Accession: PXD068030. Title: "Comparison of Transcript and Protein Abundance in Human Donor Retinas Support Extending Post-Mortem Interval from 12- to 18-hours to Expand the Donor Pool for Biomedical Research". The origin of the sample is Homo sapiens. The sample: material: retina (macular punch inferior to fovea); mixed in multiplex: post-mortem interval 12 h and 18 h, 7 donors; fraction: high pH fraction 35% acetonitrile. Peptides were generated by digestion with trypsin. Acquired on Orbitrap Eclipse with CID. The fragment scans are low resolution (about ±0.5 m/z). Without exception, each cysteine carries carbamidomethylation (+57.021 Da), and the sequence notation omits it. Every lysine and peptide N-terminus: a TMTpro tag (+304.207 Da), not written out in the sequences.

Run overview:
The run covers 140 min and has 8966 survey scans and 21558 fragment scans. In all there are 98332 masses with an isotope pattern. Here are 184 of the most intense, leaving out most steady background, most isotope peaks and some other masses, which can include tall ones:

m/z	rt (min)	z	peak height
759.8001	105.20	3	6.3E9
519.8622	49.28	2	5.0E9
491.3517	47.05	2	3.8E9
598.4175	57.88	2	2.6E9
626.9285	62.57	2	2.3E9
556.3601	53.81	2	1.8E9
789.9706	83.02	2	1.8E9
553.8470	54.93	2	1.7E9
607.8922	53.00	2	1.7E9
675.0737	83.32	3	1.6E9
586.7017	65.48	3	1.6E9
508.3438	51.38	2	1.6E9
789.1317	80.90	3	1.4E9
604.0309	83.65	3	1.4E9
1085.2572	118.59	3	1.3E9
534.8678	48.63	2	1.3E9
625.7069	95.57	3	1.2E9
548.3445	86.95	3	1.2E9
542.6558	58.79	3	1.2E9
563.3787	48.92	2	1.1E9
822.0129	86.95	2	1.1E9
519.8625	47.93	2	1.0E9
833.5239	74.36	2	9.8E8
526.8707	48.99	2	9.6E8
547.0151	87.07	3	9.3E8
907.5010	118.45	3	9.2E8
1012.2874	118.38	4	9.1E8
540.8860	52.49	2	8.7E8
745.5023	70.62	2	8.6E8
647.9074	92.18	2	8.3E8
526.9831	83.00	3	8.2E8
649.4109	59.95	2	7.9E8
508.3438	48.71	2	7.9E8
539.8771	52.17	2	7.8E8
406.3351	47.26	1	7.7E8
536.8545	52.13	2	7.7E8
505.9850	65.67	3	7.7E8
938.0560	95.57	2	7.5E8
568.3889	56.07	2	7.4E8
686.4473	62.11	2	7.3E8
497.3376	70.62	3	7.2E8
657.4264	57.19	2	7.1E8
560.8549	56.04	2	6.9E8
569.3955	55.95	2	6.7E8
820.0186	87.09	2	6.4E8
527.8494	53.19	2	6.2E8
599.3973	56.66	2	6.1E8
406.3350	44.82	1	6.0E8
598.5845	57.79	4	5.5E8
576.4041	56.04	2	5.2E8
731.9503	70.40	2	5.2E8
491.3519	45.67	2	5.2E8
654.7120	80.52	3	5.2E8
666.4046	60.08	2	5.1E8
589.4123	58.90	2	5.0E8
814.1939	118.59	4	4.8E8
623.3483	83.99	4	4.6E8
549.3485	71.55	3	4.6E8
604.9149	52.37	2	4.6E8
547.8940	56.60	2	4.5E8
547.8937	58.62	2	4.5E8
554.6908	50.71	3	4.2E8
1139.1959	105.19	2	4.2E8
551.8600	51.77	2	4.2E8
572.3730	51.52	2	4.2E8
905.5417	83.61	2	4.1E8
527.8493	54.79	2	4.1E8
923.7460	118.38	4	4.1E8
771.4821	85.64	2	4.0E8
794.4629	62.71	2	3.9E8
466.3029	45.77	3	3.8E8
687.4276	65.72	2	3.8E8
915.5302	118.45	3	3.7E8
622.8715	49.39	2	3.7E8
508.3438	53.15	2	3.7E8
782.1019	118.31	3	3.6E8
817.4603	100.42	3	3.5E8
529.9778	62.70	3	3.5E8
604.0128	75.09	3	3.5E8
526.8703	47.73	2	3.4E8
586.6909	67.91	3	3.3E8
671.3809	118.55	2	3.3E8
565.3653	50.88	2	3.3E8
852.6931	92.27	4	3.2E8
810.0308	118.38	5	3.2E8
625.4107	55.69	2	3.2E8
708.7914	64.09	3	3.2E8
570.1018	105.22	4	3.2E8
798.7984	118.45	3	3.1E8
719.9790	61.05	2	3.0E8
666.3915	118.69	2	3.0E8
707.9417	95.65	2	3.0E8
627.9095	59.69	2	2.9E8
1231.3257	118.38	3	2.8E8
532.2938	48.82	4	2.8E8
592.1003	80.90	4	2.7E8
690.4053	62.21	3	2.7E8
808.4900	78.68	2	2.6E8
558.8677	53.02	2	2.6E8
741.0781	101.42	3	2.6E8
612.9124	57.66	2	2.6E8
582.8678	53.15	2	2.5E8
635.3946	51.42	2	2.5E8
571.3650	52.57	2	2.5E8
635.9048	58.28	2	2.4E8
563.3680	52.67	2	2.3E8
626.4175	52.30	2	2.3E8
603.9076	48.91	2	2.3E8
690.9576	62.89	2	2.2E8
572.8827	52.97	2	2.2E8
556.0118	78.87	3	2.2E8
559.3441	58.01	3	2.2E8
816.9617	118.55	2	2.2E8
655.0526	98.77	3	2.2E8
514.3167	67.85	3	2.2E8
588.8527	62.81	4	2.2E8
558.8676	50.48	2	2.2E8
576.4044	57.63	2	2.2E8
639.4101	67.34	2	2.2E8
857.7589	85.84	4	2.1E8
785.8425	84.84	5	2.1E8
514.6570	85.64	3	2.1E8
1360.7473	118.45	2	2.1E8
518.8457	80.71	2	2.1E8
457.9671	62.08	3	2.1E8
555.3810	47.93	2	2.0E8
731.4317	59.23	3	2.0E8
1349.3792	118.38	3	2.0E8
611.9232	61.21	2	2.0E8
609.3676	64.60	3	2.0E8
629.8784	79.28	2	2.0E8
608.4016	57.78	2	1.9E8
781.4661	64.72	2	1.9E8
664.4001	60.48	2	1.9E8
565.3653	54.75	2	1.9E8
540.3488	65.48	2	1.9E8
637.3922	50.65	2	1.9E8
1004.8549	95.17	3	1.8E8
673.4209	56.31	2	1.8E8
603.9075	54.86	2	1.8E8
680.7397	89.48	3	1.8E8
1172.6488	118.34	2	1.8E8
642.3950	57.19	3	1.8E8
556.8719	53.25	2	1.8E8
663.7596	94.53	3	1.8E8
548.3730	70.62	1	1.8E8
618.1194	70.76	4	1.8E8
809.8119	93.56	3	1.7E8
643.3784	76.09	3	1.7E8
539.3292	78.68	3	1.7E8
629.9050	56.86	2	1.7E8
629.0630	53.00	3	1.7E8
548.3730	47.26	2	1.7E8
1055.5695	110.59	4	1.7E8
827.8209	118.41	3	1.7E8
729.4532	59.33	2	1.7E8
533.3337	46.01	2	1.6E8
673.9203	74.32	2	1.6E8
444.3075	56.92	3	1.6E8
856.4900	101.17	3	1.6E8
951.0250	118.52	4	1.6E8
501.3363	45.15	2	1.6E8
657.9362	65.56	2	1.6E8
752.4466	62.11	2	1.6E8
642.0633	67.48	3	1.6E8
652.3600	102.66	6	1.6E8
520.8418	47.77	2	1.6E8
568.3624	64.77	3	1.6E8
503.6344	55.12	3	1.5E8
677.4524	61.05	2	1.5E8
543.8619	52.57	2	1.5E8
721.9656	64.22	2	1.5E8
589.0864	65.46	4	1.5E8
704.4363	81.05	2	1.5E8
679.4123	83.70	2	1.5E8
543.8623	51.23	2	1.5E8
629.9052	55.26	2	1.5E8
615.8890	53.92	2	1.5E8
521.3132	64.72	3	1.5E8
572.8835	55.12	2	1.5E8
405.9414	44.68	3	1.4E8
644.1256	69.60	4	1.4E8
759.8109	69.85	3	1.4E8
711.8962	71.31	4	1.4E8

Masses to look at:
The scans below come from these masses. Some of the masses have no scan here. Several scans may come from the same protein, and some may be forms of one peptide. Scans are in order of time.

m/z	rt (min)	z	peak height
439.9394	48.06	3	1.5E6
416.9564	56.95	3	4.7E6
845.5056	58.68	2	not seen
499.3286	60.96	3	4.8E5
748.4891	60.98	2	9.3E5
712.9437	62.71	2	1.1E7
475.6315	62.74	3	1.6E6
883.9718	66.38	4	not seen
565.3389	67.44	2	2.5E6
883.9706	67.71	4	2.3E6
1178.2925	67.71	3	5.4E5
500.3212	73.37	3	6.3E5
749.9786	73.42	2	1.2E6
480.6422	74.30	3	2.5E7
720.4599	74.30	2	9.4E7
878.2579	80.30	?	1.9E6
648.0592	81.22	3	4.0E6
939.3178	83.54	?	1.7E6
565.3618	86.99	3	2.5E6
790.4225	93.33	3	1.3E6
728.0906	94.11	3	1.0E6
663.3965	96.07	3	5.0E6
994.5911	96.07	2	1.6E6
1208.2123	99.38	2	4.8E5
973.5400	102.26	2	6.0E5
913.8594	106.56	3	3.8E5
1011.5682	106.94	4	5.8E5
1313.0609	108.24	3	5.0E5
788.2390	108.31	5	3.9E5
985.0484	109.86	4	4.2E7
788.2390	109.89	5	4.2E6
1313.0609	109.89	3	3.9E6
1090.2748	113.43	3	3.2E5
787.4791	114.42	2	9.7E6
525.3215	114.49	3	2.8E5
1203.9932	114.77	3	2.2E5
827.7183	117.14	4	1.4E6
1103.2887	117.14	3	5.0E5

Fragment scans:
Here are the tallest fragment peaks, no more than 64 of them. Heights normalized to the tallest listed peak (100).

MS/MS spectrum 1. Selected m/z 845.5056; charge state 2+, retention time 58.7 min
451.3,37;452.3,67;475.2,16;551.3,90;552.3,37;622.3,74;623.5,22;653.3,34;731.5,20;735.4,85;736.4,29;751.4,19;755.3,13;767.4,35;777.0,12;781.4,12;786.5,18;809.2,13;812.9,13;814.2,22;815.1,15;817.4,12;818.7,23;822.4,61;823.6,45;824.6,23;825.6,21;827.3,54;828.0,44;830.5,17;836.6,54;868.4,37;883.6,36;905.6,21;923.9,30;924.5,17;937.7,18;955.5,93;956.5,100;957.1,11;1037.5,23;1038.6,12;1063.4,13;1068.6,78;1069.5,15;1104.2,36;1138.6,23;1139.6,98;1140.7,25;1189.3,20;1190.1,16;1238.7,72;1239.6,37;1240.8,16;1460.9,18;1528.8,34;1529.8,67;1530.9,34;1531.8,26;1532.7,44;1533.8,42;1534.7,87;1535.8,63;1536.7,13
Match: FVALSTNTTK (very strong)
Protein: Glucose-6-phosphate isomerase (GPI, P06744)
Peak identities: 451.3 -> y1, 452.3 -> b1, 551.3 -> b2, 622.3 -> b3, 623.5 -> b3 M+1, 653.3 -> y3, 735.4 -> b4, 736.4 -> b4 M+1, 767.4 -> y4, 822.4 -> b5, 836.6 -> prec-H2O²⁺, 868.4 -> y5, 905.6 -> b6-H2O, 955.5 -> y6, 1037.5 -> b7, 1038.6 -> b7 M+1, 1068.6 -> y7, 1069.5 -> y7 M+1, 1138.6 -> b8, 1139.6 -> y8, 1140.7 -> y8 M+1, 1238.7 -> y9

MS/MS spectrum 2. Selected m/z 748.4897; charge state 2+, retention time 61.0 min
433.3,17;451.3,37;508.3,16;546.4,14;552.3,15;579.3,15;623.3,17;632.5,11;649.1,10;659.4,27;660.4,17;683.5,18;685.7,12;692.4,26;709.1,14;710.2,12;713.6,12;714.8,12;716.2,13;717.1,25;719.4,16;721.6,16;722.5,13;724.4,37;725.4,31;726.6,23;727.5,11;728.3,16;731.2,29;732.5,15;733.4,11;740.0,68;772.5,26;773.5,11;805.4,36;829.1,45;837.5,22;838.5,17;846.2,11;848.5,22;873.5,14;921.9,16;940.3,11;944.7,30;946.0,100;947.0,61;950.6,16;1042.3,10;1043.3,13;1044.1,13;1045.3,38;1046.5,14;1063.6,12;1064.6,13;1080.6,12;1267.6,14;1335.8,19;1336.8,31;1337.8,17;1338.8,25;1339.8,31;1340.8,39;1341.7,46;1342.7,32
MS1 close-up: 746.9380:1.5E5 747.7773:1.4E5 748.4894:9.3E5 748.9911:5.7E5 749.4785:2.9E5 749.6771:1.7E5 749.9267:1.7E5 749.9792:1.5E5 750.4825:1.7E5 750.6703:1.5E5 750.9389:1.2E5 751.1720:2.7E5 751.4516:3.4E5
Match: QLLLTATK (very strong)
Protein: Structural maintenance of chromosomes flexible hinge domain-containing protein 1 (SMCHD1, A6NHR9)
Peak identities: 433.3 -> b1, 451.3 -> y1, 546.4 -> b2, 552.3 -> y2, 623.3 -> y3, 659.4 -> b3, 724.4 -> y4, 772.5 -> b4, 773.5 -> b4 M+1, 837.5 -> y5, 873.5 -> b5, 950.6 -> y6, 1063.6 -> y7

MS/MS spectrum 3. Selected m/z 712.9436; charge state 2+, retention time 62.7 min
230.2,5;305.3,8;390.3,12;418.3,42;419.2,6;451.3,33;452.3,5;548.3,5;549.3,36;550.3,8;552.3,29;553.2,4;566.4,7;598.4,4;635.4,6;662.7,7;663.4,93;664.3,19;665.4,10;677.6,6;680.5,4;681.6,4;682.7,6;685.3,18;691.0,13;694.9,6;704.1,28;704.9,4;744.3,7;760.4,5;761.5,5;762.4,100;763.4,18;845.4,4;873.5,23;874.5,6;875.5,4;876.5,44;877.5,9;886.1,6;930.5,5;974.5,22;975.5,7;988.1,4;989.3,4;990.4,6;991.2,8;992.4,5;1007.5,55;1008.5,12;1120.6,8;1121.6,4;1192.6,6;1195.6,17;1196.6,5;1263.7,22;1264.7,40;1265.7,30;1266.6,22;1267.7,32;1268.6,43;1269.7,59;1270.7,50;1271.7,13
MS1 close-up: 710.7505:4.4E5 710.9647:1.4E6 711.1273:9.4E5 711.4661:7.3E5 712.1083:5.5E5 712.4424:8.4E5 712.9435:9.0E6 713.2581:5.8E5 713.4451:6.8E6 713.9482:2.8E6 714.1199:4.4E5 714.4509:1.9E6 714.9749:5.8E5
Match: LMNPLTK (very strong)
Protein: Vesicular glutamate transporter 1 (SLC17A7, Q9P2U7)
Peak identities: 390.3 -> a1, 418.3 -> b1, 419.2 -> b1 M+1, 451.3 -> y1, 452.3 -> y1 M+1, 549.3 -> b2, 550.3 -> b2 M+1, 552.3 -> y2, 553.2 -> y2 M+1, 635.4 -> a3, 663.4 -> b3, 664.3 -> b3 M+1, 665.4 -> y3, 704.1 -> prec-H2O²⁺, 760.4 -> b4, 762.4 -> y4, 763.4 -> y4 M+1, 845.4 -> a5, 873.5 -> b5, 874.5 -> b5 M+1, 876.5 -> y5, 877.5 -> y5 M+1, 974.5 -> b6, 975.5 -> b6 M+1, 1007.5 -> y6, 1008.5 -> y6 M+1

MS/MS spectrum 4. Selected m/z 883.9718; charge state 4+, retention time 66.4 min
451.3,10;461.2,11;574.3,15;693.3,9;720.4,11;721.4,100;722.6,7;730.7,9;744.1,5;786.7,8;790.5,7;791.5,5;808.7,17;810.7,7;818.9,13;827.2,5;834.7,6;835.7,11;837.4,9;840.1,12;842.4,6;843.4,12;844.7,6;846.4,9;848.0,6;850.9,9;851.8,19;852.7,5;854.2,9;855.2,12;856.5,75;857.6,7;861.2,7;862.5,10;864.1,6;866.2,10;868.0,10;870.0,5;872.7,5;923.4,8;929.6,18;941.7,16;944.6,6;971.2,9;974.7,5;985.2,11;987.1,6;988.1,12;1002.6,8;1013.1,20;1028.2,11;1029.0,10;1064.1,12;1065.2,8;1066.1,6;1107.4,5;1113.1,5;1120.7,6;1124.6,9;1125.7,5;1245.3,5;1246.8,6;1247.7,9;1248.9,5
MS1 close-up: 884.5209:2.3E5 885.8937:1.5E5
Match: VLAALAASSGSSSASSSSAPVAASSGQATTQSK (strong)
Protein: E3 ubiquitin-protein ligase UBR4 (UBR4, Q5T4S7)
Peak identities: 451.3 -> y1, 818.9 -> y14²⁺, 843.4 -> b6, 870.0 -> b17²⁺, 941.7 -> y17²⁺, 985.2 -> y18²⁺, 1064.1 -> y20²⁺, 1124.6 -> y8, 1125.7 -> y8 M+1

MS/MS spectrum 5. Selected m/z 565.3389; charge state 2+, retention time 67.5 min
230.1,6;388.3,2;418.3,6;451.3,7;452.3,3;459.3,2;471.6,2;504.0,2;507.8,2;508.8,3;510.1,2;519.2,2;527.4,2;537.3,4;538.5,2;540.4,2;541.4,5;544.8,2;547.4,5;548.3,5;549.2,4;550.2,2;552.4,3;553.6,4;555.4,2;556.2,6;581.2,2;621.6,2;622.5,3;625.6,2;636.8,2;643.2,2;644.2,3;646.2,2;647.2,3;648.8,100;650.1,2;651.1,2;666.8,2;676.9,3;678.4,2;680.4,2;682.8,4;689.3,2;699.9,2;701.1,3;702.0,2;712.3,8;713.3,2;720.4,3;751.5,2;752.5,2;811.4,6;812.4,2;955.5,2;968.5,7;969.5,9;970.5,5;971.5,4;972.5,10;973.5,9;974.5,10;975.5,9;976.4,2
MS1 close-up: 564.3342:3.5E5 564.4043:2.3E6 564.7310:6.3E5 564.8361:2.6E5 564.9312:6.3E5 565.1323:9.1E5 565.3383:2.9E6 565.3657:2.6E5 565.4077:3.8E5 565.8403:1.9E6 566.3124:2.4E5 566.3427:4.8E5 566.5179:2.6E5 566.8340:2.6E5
Match: no peptide assigned

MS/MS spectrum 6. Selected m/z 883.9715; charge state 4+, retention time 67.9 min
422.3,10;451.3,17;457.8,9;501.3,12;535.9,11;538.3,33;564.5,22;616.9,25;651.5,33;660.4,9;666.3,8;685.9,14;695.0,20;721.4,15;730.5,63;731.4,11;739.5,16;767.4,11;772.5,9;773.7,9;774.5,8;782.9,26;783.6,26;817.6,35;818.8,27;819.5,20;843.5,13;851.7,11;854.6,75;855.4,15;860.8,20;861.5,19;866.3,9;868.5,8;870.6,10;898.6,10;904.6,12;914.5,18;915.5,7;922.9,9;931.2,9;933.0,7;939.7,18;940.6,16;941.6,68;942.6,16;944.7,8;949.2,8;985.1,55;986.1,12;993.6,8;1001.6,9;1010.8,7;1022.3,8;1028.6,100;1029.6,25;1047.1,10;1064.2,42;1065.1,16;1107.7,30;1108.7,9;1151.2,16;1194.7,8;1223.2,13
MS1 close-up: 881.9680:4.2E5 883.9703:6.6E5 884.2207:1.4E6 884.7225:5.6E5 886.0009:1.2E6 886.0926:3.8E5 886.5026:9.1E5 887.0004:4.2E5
Same precursor as scan 4, but 2 min later. The peaks in common include scan 4's b6, y1, y17²⁺, y18²⁺ and y20²⁺.
Match: VLAALAASSGSSSASSSSAPVAASSGQATTQSK (very strong)
Protein: E3 ubiquitin-protein ligase UBR4 (UBR4, Q5T4S7)
Peak identities: 451.3 -> y1, 538.3 -> y2, 666.3 -> y3, 767.4 -> y4, 772.5 -> b5, 817.6 -> b16-H2O²⁺, 843.5 -> b6, 854.6 -> y15²⁺, 868.5 -> y5, 904.6 -> b18-H2O²⁺, 914.5 -> b7, 915.5 -> b7 M+1, 941.6 -> y17²⁺, 949.2 -> b19²⁺, 985.1 -> y18²⁺, 1001.6 -> b8, 1028.6 -> y19²⁺, 1047.1 -> b21²⁺, 1064.2 -> y20²⁺, 1107.7 -> y21²⁺, 1151.2 -> y22²⁺, 1223.2 -> y24²⁺

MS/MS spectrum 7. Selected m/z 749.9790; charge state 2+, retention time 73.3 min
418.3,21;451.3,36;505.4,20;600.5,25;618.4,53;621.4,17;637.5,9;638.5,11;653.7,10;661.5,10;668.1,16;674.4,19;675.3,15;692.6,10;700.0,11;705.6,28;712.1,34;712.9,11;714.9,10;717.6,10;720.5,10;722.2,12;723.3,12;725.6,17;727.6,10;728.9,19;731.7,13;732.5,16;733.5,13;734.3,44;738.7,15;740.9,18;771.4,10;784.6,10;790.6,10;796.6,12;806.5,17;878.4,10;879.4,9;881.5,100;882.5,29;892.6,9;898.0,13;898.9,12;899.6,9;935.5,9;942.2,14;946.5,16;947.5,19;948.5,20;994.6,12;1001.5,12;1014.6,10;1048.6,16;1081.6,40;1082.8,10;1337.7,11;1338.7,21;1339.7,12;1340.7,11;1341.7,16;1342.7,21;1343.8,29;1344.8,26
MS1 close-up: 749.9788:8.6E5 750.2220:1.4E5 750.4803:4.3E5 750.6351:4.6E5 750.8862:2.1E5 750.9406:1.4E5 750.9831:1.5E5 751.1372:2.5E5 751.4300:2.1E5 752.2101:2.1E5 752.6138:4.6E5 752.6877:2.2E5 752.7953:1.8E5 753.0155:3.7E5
Match: LSLPYGLK (very strong)
Protein: PHD finger protein 1 (PHF1, O43189)
Peak identities: 418.3 -> b1, 451.3 -> y1, 505.4 -> b2, 600.5 -> b3-H2O, 618.4 -> b3, 621.4 -> y3, 740.9 -> prec-H2O²⁺, 784.6 -> y4, 878.4 -> b5, 881.5 -> y5, 882.5 -> y5 M+1, 935.5 -> b6, 994.6 -> y6, 1048.6 -> b7, 1081.6 -> y7, 1082.8 -> y7 M+1

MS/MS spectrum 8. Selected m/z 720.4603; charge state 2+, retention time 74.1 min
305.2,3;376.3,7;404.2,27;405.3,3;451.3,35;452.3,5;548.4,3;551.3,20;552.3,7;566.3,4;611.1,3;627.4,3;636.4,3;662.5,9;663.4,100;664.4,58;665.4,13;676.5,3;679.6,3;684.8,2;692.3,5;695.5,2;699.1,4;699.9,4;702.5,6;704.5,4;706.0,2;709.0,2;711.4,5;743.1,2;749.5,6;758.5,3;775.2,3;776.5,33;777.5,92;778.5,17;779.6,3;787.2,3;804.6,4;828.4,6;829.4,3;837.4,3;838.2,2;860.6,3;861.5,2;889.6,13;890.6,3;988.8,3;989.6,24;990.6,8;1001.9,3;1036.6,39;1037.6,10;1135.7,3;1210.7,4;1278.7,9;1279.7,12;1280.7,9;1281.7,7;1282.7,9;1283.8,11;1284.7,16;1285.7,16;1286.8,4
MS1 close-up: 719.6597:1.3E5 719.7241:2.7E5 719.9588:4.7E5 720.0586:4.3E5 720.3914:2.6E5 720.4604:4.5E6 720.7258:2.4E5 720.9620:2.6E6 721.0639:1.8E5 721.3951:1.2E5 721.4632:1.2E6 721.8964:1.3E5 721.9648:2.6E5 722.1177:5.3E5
Match: VFLLPDK (very strong)
Protein: Synaptotagmin-1 (SYT1, P21579) (or a close relative)
Peak identities: 376.3 -> a1, 404.2 -> b1, 405.3 -> b1 M+1, 451.3 -> y1, 452.3 -> y1 M+1, 548.4 -> y2-H2O, 551.3 -> b2, 552.3 -> b2 M+1, 566.3 -> y2, 636.4 -> a3, 663.4 -> y3, 711.4 -> prec-H2O²⁺, 749.5 -> a4, 758.5 -> y4-H2O, 776.5 -> y4, 777.5 -> b4, 778.5 -> b4 M+1, 889.6 -> y5, 890.6 -> y5 M+1, 989.6 -> b6, 990.6 -> b6 M+1, 1036.6 -> y6, 1037.6 -> y6 M+1

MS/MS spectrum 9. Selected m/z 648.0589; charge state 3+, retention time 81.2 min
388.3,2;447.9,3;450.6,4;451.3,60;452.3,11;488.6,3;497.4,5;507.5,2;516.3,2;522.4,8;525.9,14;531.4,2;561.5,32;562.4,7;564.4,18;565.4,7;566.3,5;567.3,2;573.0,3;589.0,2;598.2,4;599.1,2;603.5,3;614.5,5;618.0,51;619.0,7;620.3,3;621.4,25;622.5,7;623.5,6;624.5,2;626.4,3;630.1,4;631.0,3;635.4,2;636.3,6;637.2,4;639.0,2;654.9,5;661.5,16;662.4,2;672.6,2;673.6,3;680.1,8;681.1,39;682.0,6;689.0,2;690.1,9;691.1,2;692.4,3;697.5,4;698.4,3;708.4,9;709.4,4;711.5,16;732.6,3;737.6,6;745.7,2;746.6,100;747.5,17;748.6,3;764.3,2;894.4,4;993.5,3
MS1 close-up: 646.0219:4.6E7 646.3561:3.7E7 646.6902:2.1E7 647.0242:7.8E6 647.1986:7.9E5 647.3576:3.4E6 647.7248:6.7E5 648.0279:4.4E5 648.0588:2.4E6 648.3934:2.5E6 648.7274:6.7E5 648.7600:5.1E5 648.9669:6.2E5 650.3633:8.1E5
Match: SLNFGAVGALSGIK (very strong)
Protein: Threonine aspartase 1 (TASP1, Q9H6P5)
Peak identities: 451.3 -> y1, 452.3 -> y1 M+1, 525.9 -> b8²⁺, 561.5 -> b9²⁺, 564.4 -> y2, 565.4 -> y2 M+1, 618.0 -> b10²⁺, 621.4 -> y3, 622.5 -> y3 M+1, 661.5 -> b11²⁺, 681.1 -> b12-H2O²⁺, 690.1 -> b12²⁺, 708.4 -> y4, 709.4 -> y4 M+1, 746.6 -> b13²⁺, 894.4 -> b6, 993.5 -> b7

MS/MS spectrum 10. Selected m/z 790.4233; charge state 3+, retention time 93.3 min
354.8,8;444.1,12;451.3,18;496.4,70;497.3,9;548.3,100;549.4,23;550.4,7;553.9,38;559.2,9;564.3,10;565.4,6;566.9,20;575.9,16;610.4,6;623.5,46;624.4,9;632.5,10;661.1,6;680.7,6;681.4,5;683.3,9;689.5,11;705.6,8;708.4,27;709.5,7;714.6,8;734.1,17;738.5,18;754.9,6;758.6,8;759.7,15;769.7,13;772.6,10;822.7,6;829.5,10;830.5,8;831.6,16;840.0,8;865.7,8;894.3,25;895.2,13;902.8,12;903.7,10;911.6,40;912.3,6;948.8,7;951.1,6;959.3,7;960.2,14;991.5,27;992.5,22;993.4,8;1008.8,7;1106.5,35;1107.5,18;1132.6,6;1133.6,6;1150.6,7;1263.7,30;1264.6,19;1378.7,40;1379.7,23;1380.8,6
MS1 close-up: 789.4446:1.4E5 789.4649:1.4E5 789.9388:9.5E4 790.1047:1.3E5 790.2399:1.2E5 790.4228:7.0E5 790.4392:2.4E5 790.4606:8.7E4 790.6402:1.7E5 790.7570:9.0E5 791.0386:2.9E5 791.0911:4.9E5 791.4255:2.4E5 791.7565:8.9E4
Match: LTFYYGTIDPWCPK (very strong)
Protein: Lipid droplet-associated hydrolase (LDAH, Q9H6V9)
Peak identities: 354.8 -> y3²⁺, 451.3 -> y1, 496.4 -> y5²⁺, 548.3 -> y2, 549.4 -> y2 M+1, 553.9 -> y6²⁺, 566.9 -> b7-H2O²⁺, 575.9 -> b7²⁺, 610.4 -> y7²⁺, 623.5 -> b8-H2O²⁺, 632.5 -> b8²⁺, 661.1 -> y8²⁺, 689.5 -> y9²⁺, 708.4 -> y3, 709.5 -> y3 M+1, 738.5 -> b10²⁺, 829.5 -> b4, 831.6 -> b11²⁺, 911.6 -> b12²⁺, 951.1 -> b13-H2O²⁺, 960.2 -> b13²⁺, 991.5 -> y5, 1106.5 -> y6, 1107.5 -> y6 M+1, 1132.6 -> b7-H2O, 1133.6 -> b7-H2O M+1, 1150.6 -> b7, 1263.7 -> b8, 1264.6 -> b8 M+1, 1378.7 -> b9, 1379.7 -> b9 M+1

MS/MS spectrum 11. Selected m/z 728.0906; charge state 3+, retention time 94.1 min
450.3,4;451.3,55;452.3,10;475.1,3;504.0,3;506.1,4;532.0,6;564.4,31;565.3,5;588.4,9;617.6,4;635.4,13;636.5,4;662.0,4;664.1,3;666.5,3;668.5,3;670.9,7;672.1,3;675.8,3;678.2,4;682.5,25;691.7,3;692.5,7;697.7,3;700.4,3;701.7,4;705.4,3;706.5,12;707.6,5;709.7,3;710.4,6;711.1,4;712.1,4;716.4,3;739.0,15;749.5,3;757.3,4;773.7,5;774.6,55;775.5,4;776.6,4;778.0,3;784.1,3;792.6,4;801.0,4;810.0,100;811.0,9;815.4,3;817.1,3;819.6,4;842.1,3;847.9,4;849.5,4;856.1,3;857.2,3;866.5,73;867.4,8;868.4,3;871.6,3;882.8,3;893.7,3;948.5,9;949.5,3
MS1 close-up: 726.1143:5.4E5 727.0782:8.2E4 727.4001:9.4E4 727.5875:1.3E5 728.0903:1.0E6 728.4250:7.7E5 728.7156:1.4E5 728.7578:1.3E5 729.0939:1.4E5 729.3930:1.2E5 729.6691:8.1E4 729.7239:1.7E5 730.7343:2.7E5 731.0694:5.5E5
Match: MWNLVTGQEIAALK (very strong)
Protein: Kinesin-like protein KIF21B (KIF21B, O75037)
Peak identities: 451.3 -> y1, 452.3 -> y1 M+1, 564.4 -> y2, 565.3 -> y2 M+1, 635.4 -> y3, 636.5 -> y3 M+1, 682.5 -> b9²⁺, 706.5 -> y4, 707.6 -> y4 M+1, 739.0 -> b10²⁺, 774.6 -> b11²⁺, 810.0 -> b12²⁺, 819.6 -> y5, 849.5 -> b4, 866.5 -> b13²⁺, 948.5 -> b5 or y6

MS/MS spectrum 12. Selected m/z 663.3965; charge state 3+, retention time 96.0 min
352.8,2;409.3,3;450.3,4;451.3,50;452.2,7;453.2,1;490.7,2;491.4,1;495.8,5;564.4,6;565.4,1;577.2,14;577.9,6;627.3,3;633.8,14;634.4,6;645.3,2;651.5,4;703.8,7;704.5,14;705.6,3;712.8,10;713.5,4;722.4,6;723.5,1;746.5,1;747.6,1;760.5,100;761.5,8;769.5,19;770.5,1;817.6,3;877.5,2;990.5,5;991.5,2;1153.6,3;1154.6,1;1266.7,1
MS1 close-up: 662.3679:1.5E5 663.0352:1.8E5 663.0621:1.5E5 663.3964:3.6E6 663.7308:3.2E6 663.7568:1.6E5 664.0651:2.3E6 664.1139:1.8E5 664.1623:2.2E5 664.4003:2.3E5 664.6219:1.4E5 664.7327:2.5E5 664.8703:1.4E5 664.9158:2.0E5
Match: WTDGLLYLGTIK (very strong)
Protein: PHD finger protein 1 (PHF1, O43189)
Peak identities: 451.3 -> y1, 452.2 -> y1 M+1, 495.8 -> b6²⁺, 577.2 -> b7²⁺, 633.8 -> b8²⁺, 703.8 -> b10-H2O²⁺, 704.5 -> y4-H2O, 705.6 -> y4-H2O M+1, 712.8 -> b10²⁺, 722.4 -> y4, 723.5 -> y4 M+1, 760.5 -> b11-H2O²⁺, 769.5 -> b11²⁺, 817.6 -> y5-H2O, 877.5 -> b5, 990.5 -> b6, 991.5 -> b6 M+1, 1153.6 -> b7, 1154.6 -> b7 M+1, 1266.7 -> b8

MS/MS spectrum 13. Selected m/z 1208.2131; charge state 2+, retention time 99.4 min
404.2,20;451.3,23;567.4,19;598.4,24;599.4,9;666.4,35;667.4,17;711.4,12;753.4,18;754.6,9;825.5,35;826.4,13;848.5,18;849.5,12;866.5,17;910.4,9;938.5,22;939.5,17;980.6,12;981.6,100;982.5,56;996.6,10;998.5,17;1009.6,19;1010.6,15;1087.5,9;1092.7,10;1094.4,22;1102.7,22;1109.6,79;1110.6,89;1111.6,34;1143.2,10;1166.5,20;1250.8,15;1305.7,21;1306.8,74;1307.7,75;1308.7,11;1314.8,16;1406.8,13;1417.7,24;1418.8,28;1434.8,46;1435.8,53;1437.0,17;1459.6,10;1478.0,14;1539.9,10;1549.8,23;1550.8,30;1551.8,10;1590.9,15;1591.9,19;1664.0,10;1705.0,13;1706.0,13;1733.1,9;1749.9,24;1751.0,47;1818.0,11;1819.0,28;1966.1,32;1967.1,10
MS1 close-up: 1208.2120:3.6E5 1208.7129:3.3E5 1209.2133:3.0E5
Match: VYVSLDQPVTALNLFK (very strong)
Protein: Tetratricopeptide repeat protein 8 (TTC8, Q8TAM2)
Peak identities: 404.2 -> b1, 451.3 -> y1, 567.4 -> b2, 598.4 -> y2, 599.4 -> y2 M+1, 666.4 -> b3, 667.4 -> b3 M+1, 711.4 -> y3, 753.4 -> b4, 754.6 -> b4 M+1, 825.5 -> y4, 826.4 -> y4 M+1, 848.5 -> b5-H2O, 849.5 -> b5-H2O M+1, 866.5 -> b5, 938.5 -> y5, 939.5 -> y5 M+1, 981.6 -> b6, 982.5 -> b6 M+1, 1009.6 -> y6, 1010.6 -> y6 M+1, 1092.7 -> y7-H2O or b7-NH3, 1109.6 -> b7, 1110.6 -> y7, 1111.6 -> y7 M+1, 1305.7 -> b9, 1306.8 -> y9, 1307.7 -> y9 M+1, 1406.8 -> b10, 1417.7 -> y10-NH3, 1434.8 -> y10, 1549.8 -> y11, 1590.9 -> b12, 1705.0 -> b13, 1706.0 -> b13 M+1, 1749.9 -> y13, 1818.0 -> b14

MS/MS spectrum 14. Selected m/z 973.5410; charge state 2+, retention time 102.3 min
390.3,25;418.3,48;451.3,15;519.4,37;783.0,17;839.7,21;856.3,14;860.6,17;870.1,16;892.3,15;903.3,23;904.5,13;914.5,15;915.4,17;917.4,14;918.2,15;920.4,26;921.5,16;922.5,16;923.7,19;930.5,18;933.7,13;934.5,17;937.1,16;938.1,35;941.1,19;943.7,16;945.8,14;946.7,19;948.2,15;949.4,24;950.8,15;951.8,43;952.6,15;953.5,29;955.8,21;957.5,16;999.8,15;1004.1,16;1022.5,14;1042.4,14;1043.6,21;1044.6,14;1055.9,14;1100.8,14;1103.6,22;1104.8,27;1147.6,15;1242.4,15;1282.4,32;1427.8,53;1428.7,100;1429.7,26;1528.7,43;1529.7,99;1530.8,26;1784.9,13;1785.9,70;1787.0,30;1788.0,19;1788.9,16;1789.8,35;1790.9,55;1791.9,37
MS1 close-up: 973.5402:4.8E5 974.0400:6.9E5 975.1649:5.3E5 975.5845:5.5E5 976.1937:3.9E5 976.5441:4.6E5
Match: ITPNLAEFAFSLYR (strong)
Protein: Alpha-1-antitrypsin (SERPINA1, P01009)
Peak identities: 390.3 -> a1, 418.3 -> b1, 451.3 -> y3, 519.4 -> b2, 903.3 -> y7, 904.5 -> y7 M+1, 914.5 -> b6, 1043.6 -> b7, 1044.6 -> b7 M+1, 1103.6 -> y9, 1427.8 -> y12, 1528.7 -> y13

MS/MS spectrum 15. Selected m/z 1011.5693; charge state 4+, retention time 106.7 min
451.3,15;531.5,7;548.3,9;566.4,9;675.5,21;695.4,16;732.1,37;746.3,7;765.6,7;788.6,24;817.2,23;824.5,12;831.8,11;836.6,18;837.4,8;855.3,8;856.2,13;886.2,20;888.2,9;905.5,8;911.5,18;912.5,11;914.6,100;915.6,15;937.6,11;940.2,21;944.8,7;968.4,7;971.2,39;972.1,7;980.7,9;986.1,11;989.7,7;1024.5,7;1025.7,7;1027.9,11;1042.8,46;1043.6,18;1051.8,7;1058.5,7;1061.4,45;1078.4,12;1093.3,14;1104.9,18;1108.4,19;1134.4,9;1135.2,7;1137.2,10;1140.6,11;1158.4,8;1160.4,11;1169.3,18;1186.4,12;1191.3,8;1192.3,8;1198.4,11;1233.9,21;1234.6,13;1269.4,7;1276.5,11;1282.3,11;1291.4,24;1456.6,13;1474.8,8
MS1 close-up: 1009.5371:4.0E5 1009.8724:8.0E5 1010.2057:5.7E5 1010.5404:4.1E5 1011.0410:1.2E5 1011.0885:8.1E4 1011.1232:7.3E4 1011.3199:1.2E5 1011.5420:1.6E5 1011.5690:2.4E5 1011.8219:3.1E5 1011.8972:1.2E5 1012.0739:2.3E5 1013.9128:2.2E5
Match: MVVTAVGVNSQTGIILTLLGVNEDDEGEKK picked at isotope +1 (moderate) or MVVTAVGVN(deam)SQTGIILTLLGVNEDDEGEKK (very weak)
Deamidation and a 13C precursor both add about 1 Da.
Protein: Plasma membrane calcium-transporting ATPase 4 (ATP2B4, P23634), if the peptide is right
Peak identities (first sequence): 451.3 -> y1, 531.5 -> b8²⁺, 836.6 -> y9²⁺, 886.2 -> y10²⁺, 888.2 -> b15²⁺, 905.5 -> b6, 914.6 -> y11²⁺, 944.8 -> b16²⁺, 971.2 -> y12²⁺, 986.1 -> b17-H2O²⁺, 1027.9 -> y23³⁺ or y13²⁺, 1042.8 -> b18-H2O²⁺, 1061.4 -> b8, 1078.4 -> y14²⁺, 1108.4 -> b19²⁺, 1186.4 -> b21²⁺, 1191.3 -> y16²⁺, 1276.5 -> y18²⁺, 1474.8 -> b12-NH3

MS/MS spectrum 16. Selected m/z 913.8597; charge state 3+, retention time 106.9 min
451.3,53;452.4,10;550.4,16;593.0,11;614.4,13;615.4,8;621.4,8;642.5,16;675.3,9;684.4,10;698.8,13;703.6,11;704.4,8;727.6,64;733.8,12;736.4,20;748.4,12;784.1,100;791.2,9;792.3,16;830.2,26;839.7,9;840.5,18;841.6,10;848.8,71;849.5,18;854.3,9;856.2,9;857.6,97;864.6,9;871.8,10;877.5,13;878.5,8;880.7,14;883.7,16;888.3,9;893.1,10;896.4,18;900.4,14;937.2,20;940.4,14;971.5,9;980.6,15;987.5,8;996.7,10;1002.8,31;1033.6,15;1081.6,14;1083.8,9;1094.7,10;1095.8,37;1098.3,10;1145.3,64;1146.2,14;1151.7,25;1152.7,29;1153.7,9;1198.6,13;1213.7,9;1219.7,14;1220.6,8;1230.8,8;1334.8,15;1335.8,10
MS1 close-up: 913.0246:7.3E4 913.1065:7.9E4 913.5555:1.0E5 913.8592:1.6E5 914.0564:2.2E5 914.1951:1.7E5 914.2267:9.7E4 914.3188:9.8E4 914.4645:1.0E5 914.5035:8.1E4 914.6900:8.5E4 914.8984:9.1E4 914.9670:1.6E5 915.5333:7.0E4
Match: LNLFIGASVDPAGVTMIDAVK (very strong)
Protein: E3 ubiquitin-protein ligase UBR4 (UBR4, Q5T4S7)
Peak identities: 451.3 -> y1, 452.4 -> y1 M+1, 550.4 -> y2, 621.4 -> y3, 703.6 -> y11²⁺, 736.4 -> y4, 830.2 -> b14²⁺, 849.5 -> y5, 937.2 -> b16-H2O²⁺, 980.6 -> y6, 1002.8 -> b17²⁺, 1033.6 -> b7, 1081.6 -> y7, 1095.8 -> b19²⁺, 1145.3 -> b20²⁺, 1219.7 -> b9, 1220.6 -> b9 M+1, 1334.8 -> b10, 1335.8 -> b10 M+1

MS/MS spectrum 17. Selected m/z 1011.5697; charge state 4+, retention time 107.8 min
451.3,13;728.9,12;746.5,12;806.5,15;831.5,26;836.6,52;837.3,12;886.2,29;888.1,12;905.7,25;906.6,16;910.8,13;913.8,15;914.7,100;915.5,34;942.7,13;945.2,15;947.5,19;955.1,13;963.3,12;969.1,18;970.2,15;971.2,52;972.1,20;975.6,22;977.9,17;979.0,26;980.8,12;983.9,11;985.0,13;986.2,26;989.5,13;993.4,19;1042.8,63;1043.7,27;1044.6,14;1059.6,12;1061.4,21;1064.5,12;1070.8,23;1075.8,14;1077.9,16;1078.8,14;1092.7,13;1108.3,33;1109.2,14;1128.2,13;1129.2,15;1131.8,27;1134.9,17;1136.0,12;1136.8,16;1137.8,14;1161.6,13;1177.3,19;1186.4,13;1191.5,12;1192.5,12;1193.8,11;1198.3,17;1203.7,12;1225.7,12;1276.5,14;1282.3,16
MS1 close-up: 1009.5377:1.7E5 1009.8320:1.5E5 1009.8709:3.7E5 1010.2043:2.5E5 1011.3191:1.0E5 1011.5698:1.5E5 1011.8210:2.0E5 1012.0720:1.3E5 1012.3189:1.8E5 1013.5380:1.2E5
Match: MVVTAVGVNSQTGIILTLLGVNEDDEGEKK picked at isotope +1 (strong)
Protein: Plasma membrane calcium-transporting ATPase 4 (ATP2B4, P23634)
Peak identities: 451.3 -> y1, 806.5 -> b5, 836.6 -> y9²⁺, 888.1 -> b15²⁺, 914.7 -> y11²⁺, 971.2 -> y12²⁺, 1042.8 -> b18-H2O²⁺, 1061.4 -> b8, 1108.3 -> b19²⁺, 1136.8 -> b20²⁺ or y27³⁺

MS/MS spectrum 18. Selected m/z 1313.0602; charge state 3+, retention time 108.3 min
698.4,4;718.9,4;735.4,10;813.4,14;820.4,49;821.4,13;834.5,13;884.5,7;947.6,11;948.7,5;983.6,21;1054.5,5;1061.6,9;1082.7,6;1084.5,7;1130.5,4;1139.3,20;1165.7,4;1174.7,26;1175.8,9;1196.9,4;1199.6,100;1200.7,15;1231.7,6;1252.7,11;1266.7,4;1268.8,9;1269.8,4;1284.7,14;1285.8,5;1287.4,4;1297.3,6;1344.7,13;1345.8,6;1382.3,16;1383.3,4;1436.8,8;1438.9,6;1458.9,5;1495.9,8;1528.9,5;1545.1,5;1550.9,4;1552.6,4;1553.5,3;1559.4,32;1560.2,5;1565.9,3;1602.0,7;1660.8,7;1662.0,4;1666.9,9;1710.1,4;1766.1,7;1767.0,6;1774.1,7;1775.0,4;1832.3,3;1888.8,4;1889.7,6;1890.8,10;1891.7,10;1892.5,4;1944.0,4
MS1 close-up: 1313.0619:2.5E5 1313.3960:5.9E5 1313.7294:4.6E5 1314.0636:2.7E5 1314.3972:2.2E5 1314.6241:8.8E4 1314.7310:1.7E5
Match: TITDVINIGIGGSDLGPLMVTEALKPYSSGGPR (very strong)
Protein: Glucose-6-phosphate isomerase (GPI, P06744)
Peak identities: 718.9 -> y11²⁺, 735.4 -> b4, 820.4 -> y8, 821.4 -> y8 M+1, 834.5 -> b5, 947.6 -> b6, 948.7 -> b6 M+1, 1061.6 -> b7, 1082.7 -> y18²⁺, 1139.3 -> y19²⁺, 1174.7 -> b8, 1175.8 -> b8 M+1, 1231.7 -> b9, 1252.7 -> y9, 1268.8 -> y22²⁺, 1297.3 -> y23²⁺, 1344.7 -> b10, 1345.8 -> b10 M+1, 1382.3 -> y25²⁺, 1436.8 -> y11, 1438.9 -> y26²⁺, 1458.9 -> b12, 1495.9 -> y27²⁺, 1528.9 -> b13-NH3, 1559.4 -> b25²⁺, 1565.9 -> y12, 1602.0 -> y29²⁺, 1660.8 -> b14, 1662.0 -> b14 M+1, 1666.9 -> y13, 1710.1 -> y31²⁺, 1774.1 -> b15, 1775.0 -> b15 M+1

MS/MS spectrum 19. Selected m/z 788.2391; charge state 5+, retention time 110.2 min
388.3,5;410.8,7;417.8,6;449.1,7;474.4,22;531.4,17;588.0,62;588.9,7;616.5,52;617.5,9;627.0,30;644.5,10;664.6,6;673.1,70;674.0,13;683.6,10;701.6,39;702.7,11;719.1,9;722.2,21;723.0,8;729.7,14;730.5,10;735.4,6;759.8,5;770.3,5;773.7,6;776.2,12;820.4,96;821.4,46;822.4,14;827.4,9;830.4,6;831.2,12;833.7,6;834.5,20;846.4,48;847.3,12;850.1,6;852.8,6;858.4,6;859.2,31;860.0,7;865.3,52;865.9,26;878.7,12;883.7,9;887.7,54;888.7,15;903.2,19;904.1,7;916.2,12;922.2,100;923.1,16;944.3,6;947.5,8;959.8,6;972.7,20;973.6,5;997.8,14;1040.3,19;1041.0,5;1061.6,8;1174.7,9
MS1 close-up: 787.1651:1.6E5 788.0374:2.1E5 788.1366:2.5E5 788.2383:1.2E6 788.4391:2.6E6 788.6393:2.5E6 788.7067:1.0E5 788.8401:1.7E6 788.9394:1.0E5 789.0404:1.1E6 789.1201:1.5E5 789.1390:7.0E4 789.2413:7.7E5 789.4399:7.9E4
The same neutral mass as scan 18, in a different charge state, but 2 min later. The peaks in common include that scan's b4, b5, b6, b7, b8, y8 and y11²⁺.
Match: TITDVINIGIGGSDLGPLMVTEALKPYSSGGPR (very strong)
Protein: Glucose-6-phosphate isomerase (GPI, P06744)
Peak identities: 410.8 -> y8²⁺, 588.0 -> b8²⁺, 616.5 -> b9²⁺, 627.0 -> y9²⁺, 673.1 -> b10²⁺, 683.6 -> y10²⁺, 701.6 -> b11²⁺, 719.1 -> y11²⁺, 722.2 -> y18³⁺, 735.4 -> b4, 820.4 -> y8, 821.4 -> y8 M+1, 827.4 -> y21³⁺, 834.5 -> b5, 846.4 -> y22³⁺, 865.3 -> y23³⁺, 883.7 -> y14²⁺, 887.7 -> b15²⁺, 903.2 -> y24³⁺, 916.2 -> b16²⁺, 922.2 -> y25³⁺, 947.5 -> b6, 997.8 -> y27³⁺, 1061.6 -> b7, 1174.7 -> b8

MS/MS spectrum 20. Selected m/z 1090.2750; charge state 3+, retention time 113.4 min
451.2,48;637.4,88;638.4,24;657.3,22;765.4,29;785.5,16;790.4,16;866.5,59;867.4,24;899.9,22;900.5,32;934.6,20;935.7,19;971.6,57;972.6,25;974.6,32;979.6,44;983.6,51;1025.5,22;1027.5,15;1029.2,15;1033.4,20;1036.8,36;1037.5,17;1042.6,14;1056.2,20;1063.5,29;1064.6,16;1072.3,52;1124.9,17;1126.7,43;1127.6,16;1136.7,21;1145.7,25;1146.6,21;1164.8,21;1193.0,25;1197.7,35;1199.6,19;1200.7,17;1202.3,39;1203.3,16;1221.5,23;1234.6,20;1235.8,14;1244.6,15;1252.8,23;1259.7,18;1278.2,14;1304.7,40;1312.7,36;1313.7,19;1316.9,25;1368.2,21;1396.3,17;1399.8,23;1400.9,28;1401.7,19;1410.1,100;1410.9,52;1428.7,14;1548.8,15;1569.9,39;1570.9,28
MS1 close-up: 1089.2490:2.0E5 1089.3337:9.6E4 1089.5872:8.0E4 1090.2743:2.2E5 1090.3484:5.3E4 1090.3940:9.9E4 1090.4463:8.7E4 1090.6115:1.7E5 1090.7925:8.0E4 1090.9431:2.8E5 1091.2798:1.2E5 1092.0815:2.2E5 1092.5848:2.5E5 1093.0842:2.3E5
Match: PLNSLAALDLSGIQTSDAAFLTQWK (very strong)
Protein: Protein zer-1 homolog (ZER1, Q7Z7L7)
Peak identities: 451.2 -> y1, 637.4 -> y2, 638.4 -> y2 M+1, 765.4 -> y3, 785.5 -> b13²⁺, 866.5 -> y4, 867.4 -> y4 M+1, 899.9 -> b15²⁺, 900.5 -> b6, 934.6 -> b16-H2O²⁺, 971.6 -> b7, 972.6 -> b7 M+1, 979.6 -> y5, 1036.8 -> b18²⁺, 1072.3 -> b19²⁺, 1126.7 -> y6, 1127.6 -> y6 M+1, 1136.7 -> b20-H2O²⁺, 1145.7 -> b20²⁺, 1197.7 -> y7, 1199.6 -> b9, 1200.7 -> b9 M+1, 1202.3 -> b21²⁺, 1252.8 -> b22²⁺, 1312.7 -> b10, 1313.7 -> b10 M+1, 1316.9 -> b23²⁺, 1399.8 -> b11, 1400.9 -> b24-H2O²⁺, 1410.1 -> b24²⁺, 1569.9 -> b13, 1570.9 -> b13 M+1

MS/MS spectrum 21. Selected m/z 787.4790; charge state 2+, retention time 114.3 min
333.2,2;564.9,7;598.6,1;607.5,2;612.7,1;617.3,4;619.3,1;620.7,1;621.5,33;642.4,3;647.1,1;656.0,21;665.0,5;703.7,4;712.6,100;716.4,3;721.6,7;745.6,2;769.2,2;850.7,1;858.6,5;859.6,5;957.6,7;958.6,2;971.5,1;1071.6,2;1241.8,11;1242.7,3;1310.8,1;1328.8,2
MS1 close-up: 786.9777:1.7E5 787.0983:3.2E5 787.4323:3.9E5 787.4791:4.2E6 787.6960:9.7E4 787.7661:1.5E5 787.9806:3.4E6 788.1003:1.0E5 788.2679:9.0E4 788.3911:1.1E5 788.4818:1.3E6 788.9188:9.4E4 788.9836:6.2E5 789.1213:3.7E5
Match: VLDLIVNGISIN (strong)
Protein: Plasma membrane calcium-transporting ATPase 4 (ATP2B4, P23634)
Peak identities: 333.2 -> y3, 617.3 -> y6, 716.4 -> y7, 745.6 -> b4, 858.6 -> b5, 957.6 -> b6, 958.6 -> b6 M+1, 1071.6 -> b7, 1241.8 -> b9, 1242.7 -> b9 M+1, 1310.8 -> b10-H2O, 1328.8 -> b10

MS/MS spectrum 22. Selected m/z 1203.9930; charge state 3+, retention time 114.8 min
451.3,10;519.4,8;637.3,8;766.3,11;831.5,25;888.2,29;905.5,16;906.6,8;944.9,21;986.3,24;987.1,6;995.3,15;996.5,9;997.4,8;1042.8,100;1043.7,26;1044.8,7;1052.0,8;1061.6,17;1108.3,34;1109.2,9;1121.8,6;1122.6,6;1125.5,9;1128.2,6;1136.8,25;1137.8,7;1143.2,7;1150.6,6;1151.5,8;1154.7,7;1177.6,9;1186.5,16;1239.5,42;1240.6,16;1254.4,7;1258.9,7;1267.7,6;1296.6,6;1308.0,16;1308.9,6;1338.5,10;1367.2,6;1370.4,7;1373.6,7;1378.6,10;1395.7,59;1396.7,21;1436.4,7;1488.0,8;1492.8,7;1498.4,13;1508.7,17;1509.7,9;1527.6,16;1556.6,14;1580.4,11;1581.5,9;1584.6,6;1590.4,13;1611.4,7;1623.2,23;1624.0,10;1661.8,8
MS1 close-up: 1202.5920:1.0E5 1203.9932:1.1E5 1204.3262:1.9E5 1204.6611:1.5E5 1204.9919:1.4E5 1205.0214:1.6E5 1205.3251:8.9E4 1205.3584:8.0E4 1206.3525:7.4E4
Match: MVVTAVGVNSQTGIILTLLGVNEDDEGEK (strong)
Protein: Plasma membrane calcium-transporting ATPase 4 (ATP2B4, P23634)
Peak identities: 451.3 -> y1, 637.3 -> y3, 766.3 -> y4, 831.5 -> b14²⁺, 888.2 -> b15²⁺, 905.5 -> b6, 906.6 -> b6 M+1, 944.9 -> b16²⁺, 986.3 -> b17-H2O²⁺, 995.3 -> b17²⁺, 996.5 -> y6, 1042.8 -> b18-H2O²⁺, 1061.6 -> b8, 1108.3 -> b19²⁺, 1125.5 -> y7, 1136.8 -> b20²⁺, 1186.5 -> b21²⁺, 1239.5 -> y8, 1240.6 -> y8 M+1, 1308.0 -> b23²⁺, 1338.5 -> y9, 1378.6 -> y10-NH3, 1395.7 -> y10, 1396.7 -> y10 M+1, 1508.7 -> y11, 1509.7 -> y11 M+1, 1580.4 -> b28²⁺, 1661.8 -> b14

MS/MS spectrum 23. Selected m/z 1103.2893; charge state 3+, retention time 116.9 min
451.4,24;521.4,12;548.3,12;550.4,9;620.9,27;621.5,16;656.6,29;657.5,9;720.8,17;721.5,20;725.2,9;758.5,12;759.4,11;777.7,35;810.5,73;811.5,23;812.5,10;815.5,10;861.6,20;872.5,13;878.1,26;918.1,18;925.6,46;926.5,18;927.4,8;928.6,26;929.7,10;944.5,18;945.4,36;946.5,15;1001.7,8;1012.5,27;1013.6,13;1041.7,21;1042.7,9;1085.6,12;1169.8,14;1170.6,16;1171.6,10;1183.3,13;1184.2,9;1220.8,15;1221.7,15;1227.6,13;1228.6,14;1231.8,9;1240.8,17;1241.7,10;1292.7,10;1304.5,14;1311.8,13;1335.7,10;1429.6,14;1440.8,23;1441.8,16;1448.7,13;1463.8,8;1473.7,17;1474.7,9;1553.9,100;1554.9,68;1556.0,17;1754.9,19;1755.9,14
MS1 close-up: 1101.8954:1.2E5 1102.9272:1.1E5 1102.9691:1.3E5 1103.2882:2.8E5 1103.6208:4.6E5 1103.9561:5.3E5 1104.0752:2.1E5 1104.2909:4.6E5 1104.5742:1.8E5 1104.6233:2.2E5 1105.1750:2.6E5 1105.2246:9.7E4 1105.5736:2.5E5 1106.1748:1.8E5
Match: QLLVGIIQAAELPALDMGGTSDPYVK (very strong)
Protein: Synaptotagmin-1 (SYT1, P21579)
Peak identities: 451.4 -> y1, 550.4 -> y2, 758.5 -> b4, 777.7 -> b12²⁺, 810.5 -> y4, 811.5 -> y4 M+1, 815.5 -> b5, 861.6 -> b14²⁺, 878.1 -> y14²⁺, 918.1 -> b15²⁺, 925.6 -> y5, 926.5 -> y5 M+1, 928.6 -> b6, 929.7 -> b6 M+1, 1012.5 -> y6, 1013.6 -> y6 M+1, 1041.7 -> b7, 1042.7 -> b7 M+1, 1169.8 -> b8, 1170.6 -> y8, 1171.6 -> y8 M+1, 1183.3 -> b21-H2O²⁺, 1227.6 -> y9, 1240.8 -> b9, 1241.7 -> b9 M+1, 1311.8 -> b10, 1440.8 -> b11, 1441.8 -> b11 M+1, 1473.7 -> y11, 1474.7 -> y11 M+1, 1553.9 -> b12, 1554.9 -> b12 M+1, 1754.9 -> y14, 1755.9 -> y14 M+1

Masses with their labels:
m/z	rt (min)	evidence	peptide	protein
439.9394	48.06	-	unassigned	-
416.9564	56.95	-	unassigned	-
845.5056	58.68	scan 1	FVALSTNTTK	GPI
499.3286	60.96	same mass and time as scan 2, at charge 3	QLLLTATK	SMCHD1
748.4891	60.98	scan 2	QLLLTATK	SMCHD1
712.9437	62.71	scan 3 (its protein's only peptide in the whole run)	LMNPLTK	SLC17A7 (rests on one peptide)
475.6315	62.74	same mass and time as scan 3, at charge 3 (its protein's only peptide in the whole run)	LMNPLTK	SLC17A7 (rests on one peptide)
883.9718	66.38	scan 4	VLAALAASSGSSSASSSSAPVAASSGQATTQSK	UBR4
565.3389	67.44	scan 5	unassigned	-
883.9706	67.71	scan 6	VLAALAASSGSSSASSSSAPVAASSGQATTQSK	UBR4
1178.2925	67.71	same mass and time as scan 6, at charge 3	VLAALAASSGSSSASSSSAPVAASSGQATTQSK	UBR4
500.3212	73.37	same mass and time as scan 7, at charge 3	LSLPYGLK	PHF1
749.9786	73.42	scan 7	LSLPYGLK	PHF1
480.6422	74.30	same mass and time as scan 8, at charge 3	VFLLPDK	SYT1 (or a close relative)
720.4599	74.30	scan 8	VFLLPDK	SYT1 (or a close relative)
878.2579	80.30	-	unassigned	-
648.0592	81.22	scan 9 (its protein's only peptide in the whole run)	SLNFGAVGALSGIK	TASP1 (rests on one peptide)
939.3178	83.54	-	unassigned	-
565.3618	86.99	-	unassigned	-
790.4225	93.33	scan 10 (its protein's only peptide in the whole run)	LTFYYGTIDPWCPK	LDAH (rests on one peptide)
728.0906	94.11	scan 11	MWNLVTGQEIAALK	KIF21B
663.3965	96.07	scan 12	WTDGLLYLGTIK	PHF1
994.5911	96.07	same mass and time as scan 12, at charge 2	WTDGLLYLGTIK	PHF1
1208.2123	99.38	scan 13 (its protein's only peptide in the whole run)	VYVSLDQPVTALNLFK	TTC8 (rests on one peptide)
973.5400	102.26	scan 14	ITPNLAEFAFSLYR	SERPINA1
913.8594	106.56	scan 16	LNLFIGASVDPAGVTMIDAVK	UBR4
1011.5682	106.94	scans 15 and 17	MVVTAVGVNSQTGIILTLLGVNEDDEGEKK picked at isotope +1	ATP2B4
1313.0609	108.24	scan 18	TITDVINIGIGGSDLGPLMVTEALKPYSSGGPR	GPI
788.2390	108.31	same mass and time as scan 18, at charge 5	TITDVINIGIGGSDLGPLMVTEALKPYSSGGPR	GPI
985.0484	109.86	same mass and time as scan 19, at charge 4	TITDVINIGIGGSDLGPLMVTEALKPYSSGGPR	GPI
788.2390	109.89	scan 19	TITDVINIGIGGSDLGPLMVTEALKPYSSGGPR	GPI
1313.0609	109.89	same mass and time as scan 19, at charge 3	TITDVINIGIGGSDLGPLMVTEALKPYSSGGPR	GPI
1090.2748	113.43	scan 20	PLNSLAALDLSGIQTSDAAFLTQWK	ZER1
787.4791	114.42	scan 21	VLDLIVNGISIN	ATP2B4
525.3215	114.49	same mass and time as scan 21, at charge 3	VLDLIVNGISIN	ATP2B4
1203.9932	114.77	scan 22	MVVTAVGVNSQTGIILTLLGVNEDDEGEK	ATP2B4
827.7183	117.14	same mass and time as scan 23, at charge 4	QLLVGIIQAAELPALDMGGTSDPYVK	SYT1
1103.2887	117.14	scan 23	QLLVGIIQAAELPALDMGGTSDPYVK	SYT1

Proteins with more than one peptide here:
- Scans 1, 18 and 19: 2 peptides of Glucose-6-phosphate isomerase (GPI, P06744). These scans cover residues 148-180 and 243-252 of its 558 residues.
- Scans 4, 6 and 16: 2 peptides of E3 ubiquitin-protein ligase UBR4 (UBR4, Q5T4S7). These scans cover residues 2401-2421 and 3332-3364 of its 5183 residues.
- Scans 7 and 12: 2 peptides of PHD finger protein 1 (PHF1, O43189). These scans cover residues 41-52 and 165-172 of its 567 residues.
- Scans 8 and 23: 2 peptides of Synaptotagmin-1 (SYT1, P21579). These scans cover residues 158-190 of its 422 residues. 1 of the peptides could also come from a close relative.
- Scans 17, 21 and 22: 3 peptides of Plasma membrane calcium-transporting ATPase 4 (ATP2B4, P23634). These scans cover residues 269-298 and 500-511 of its 1241 residues. Scan 15 may belong here too.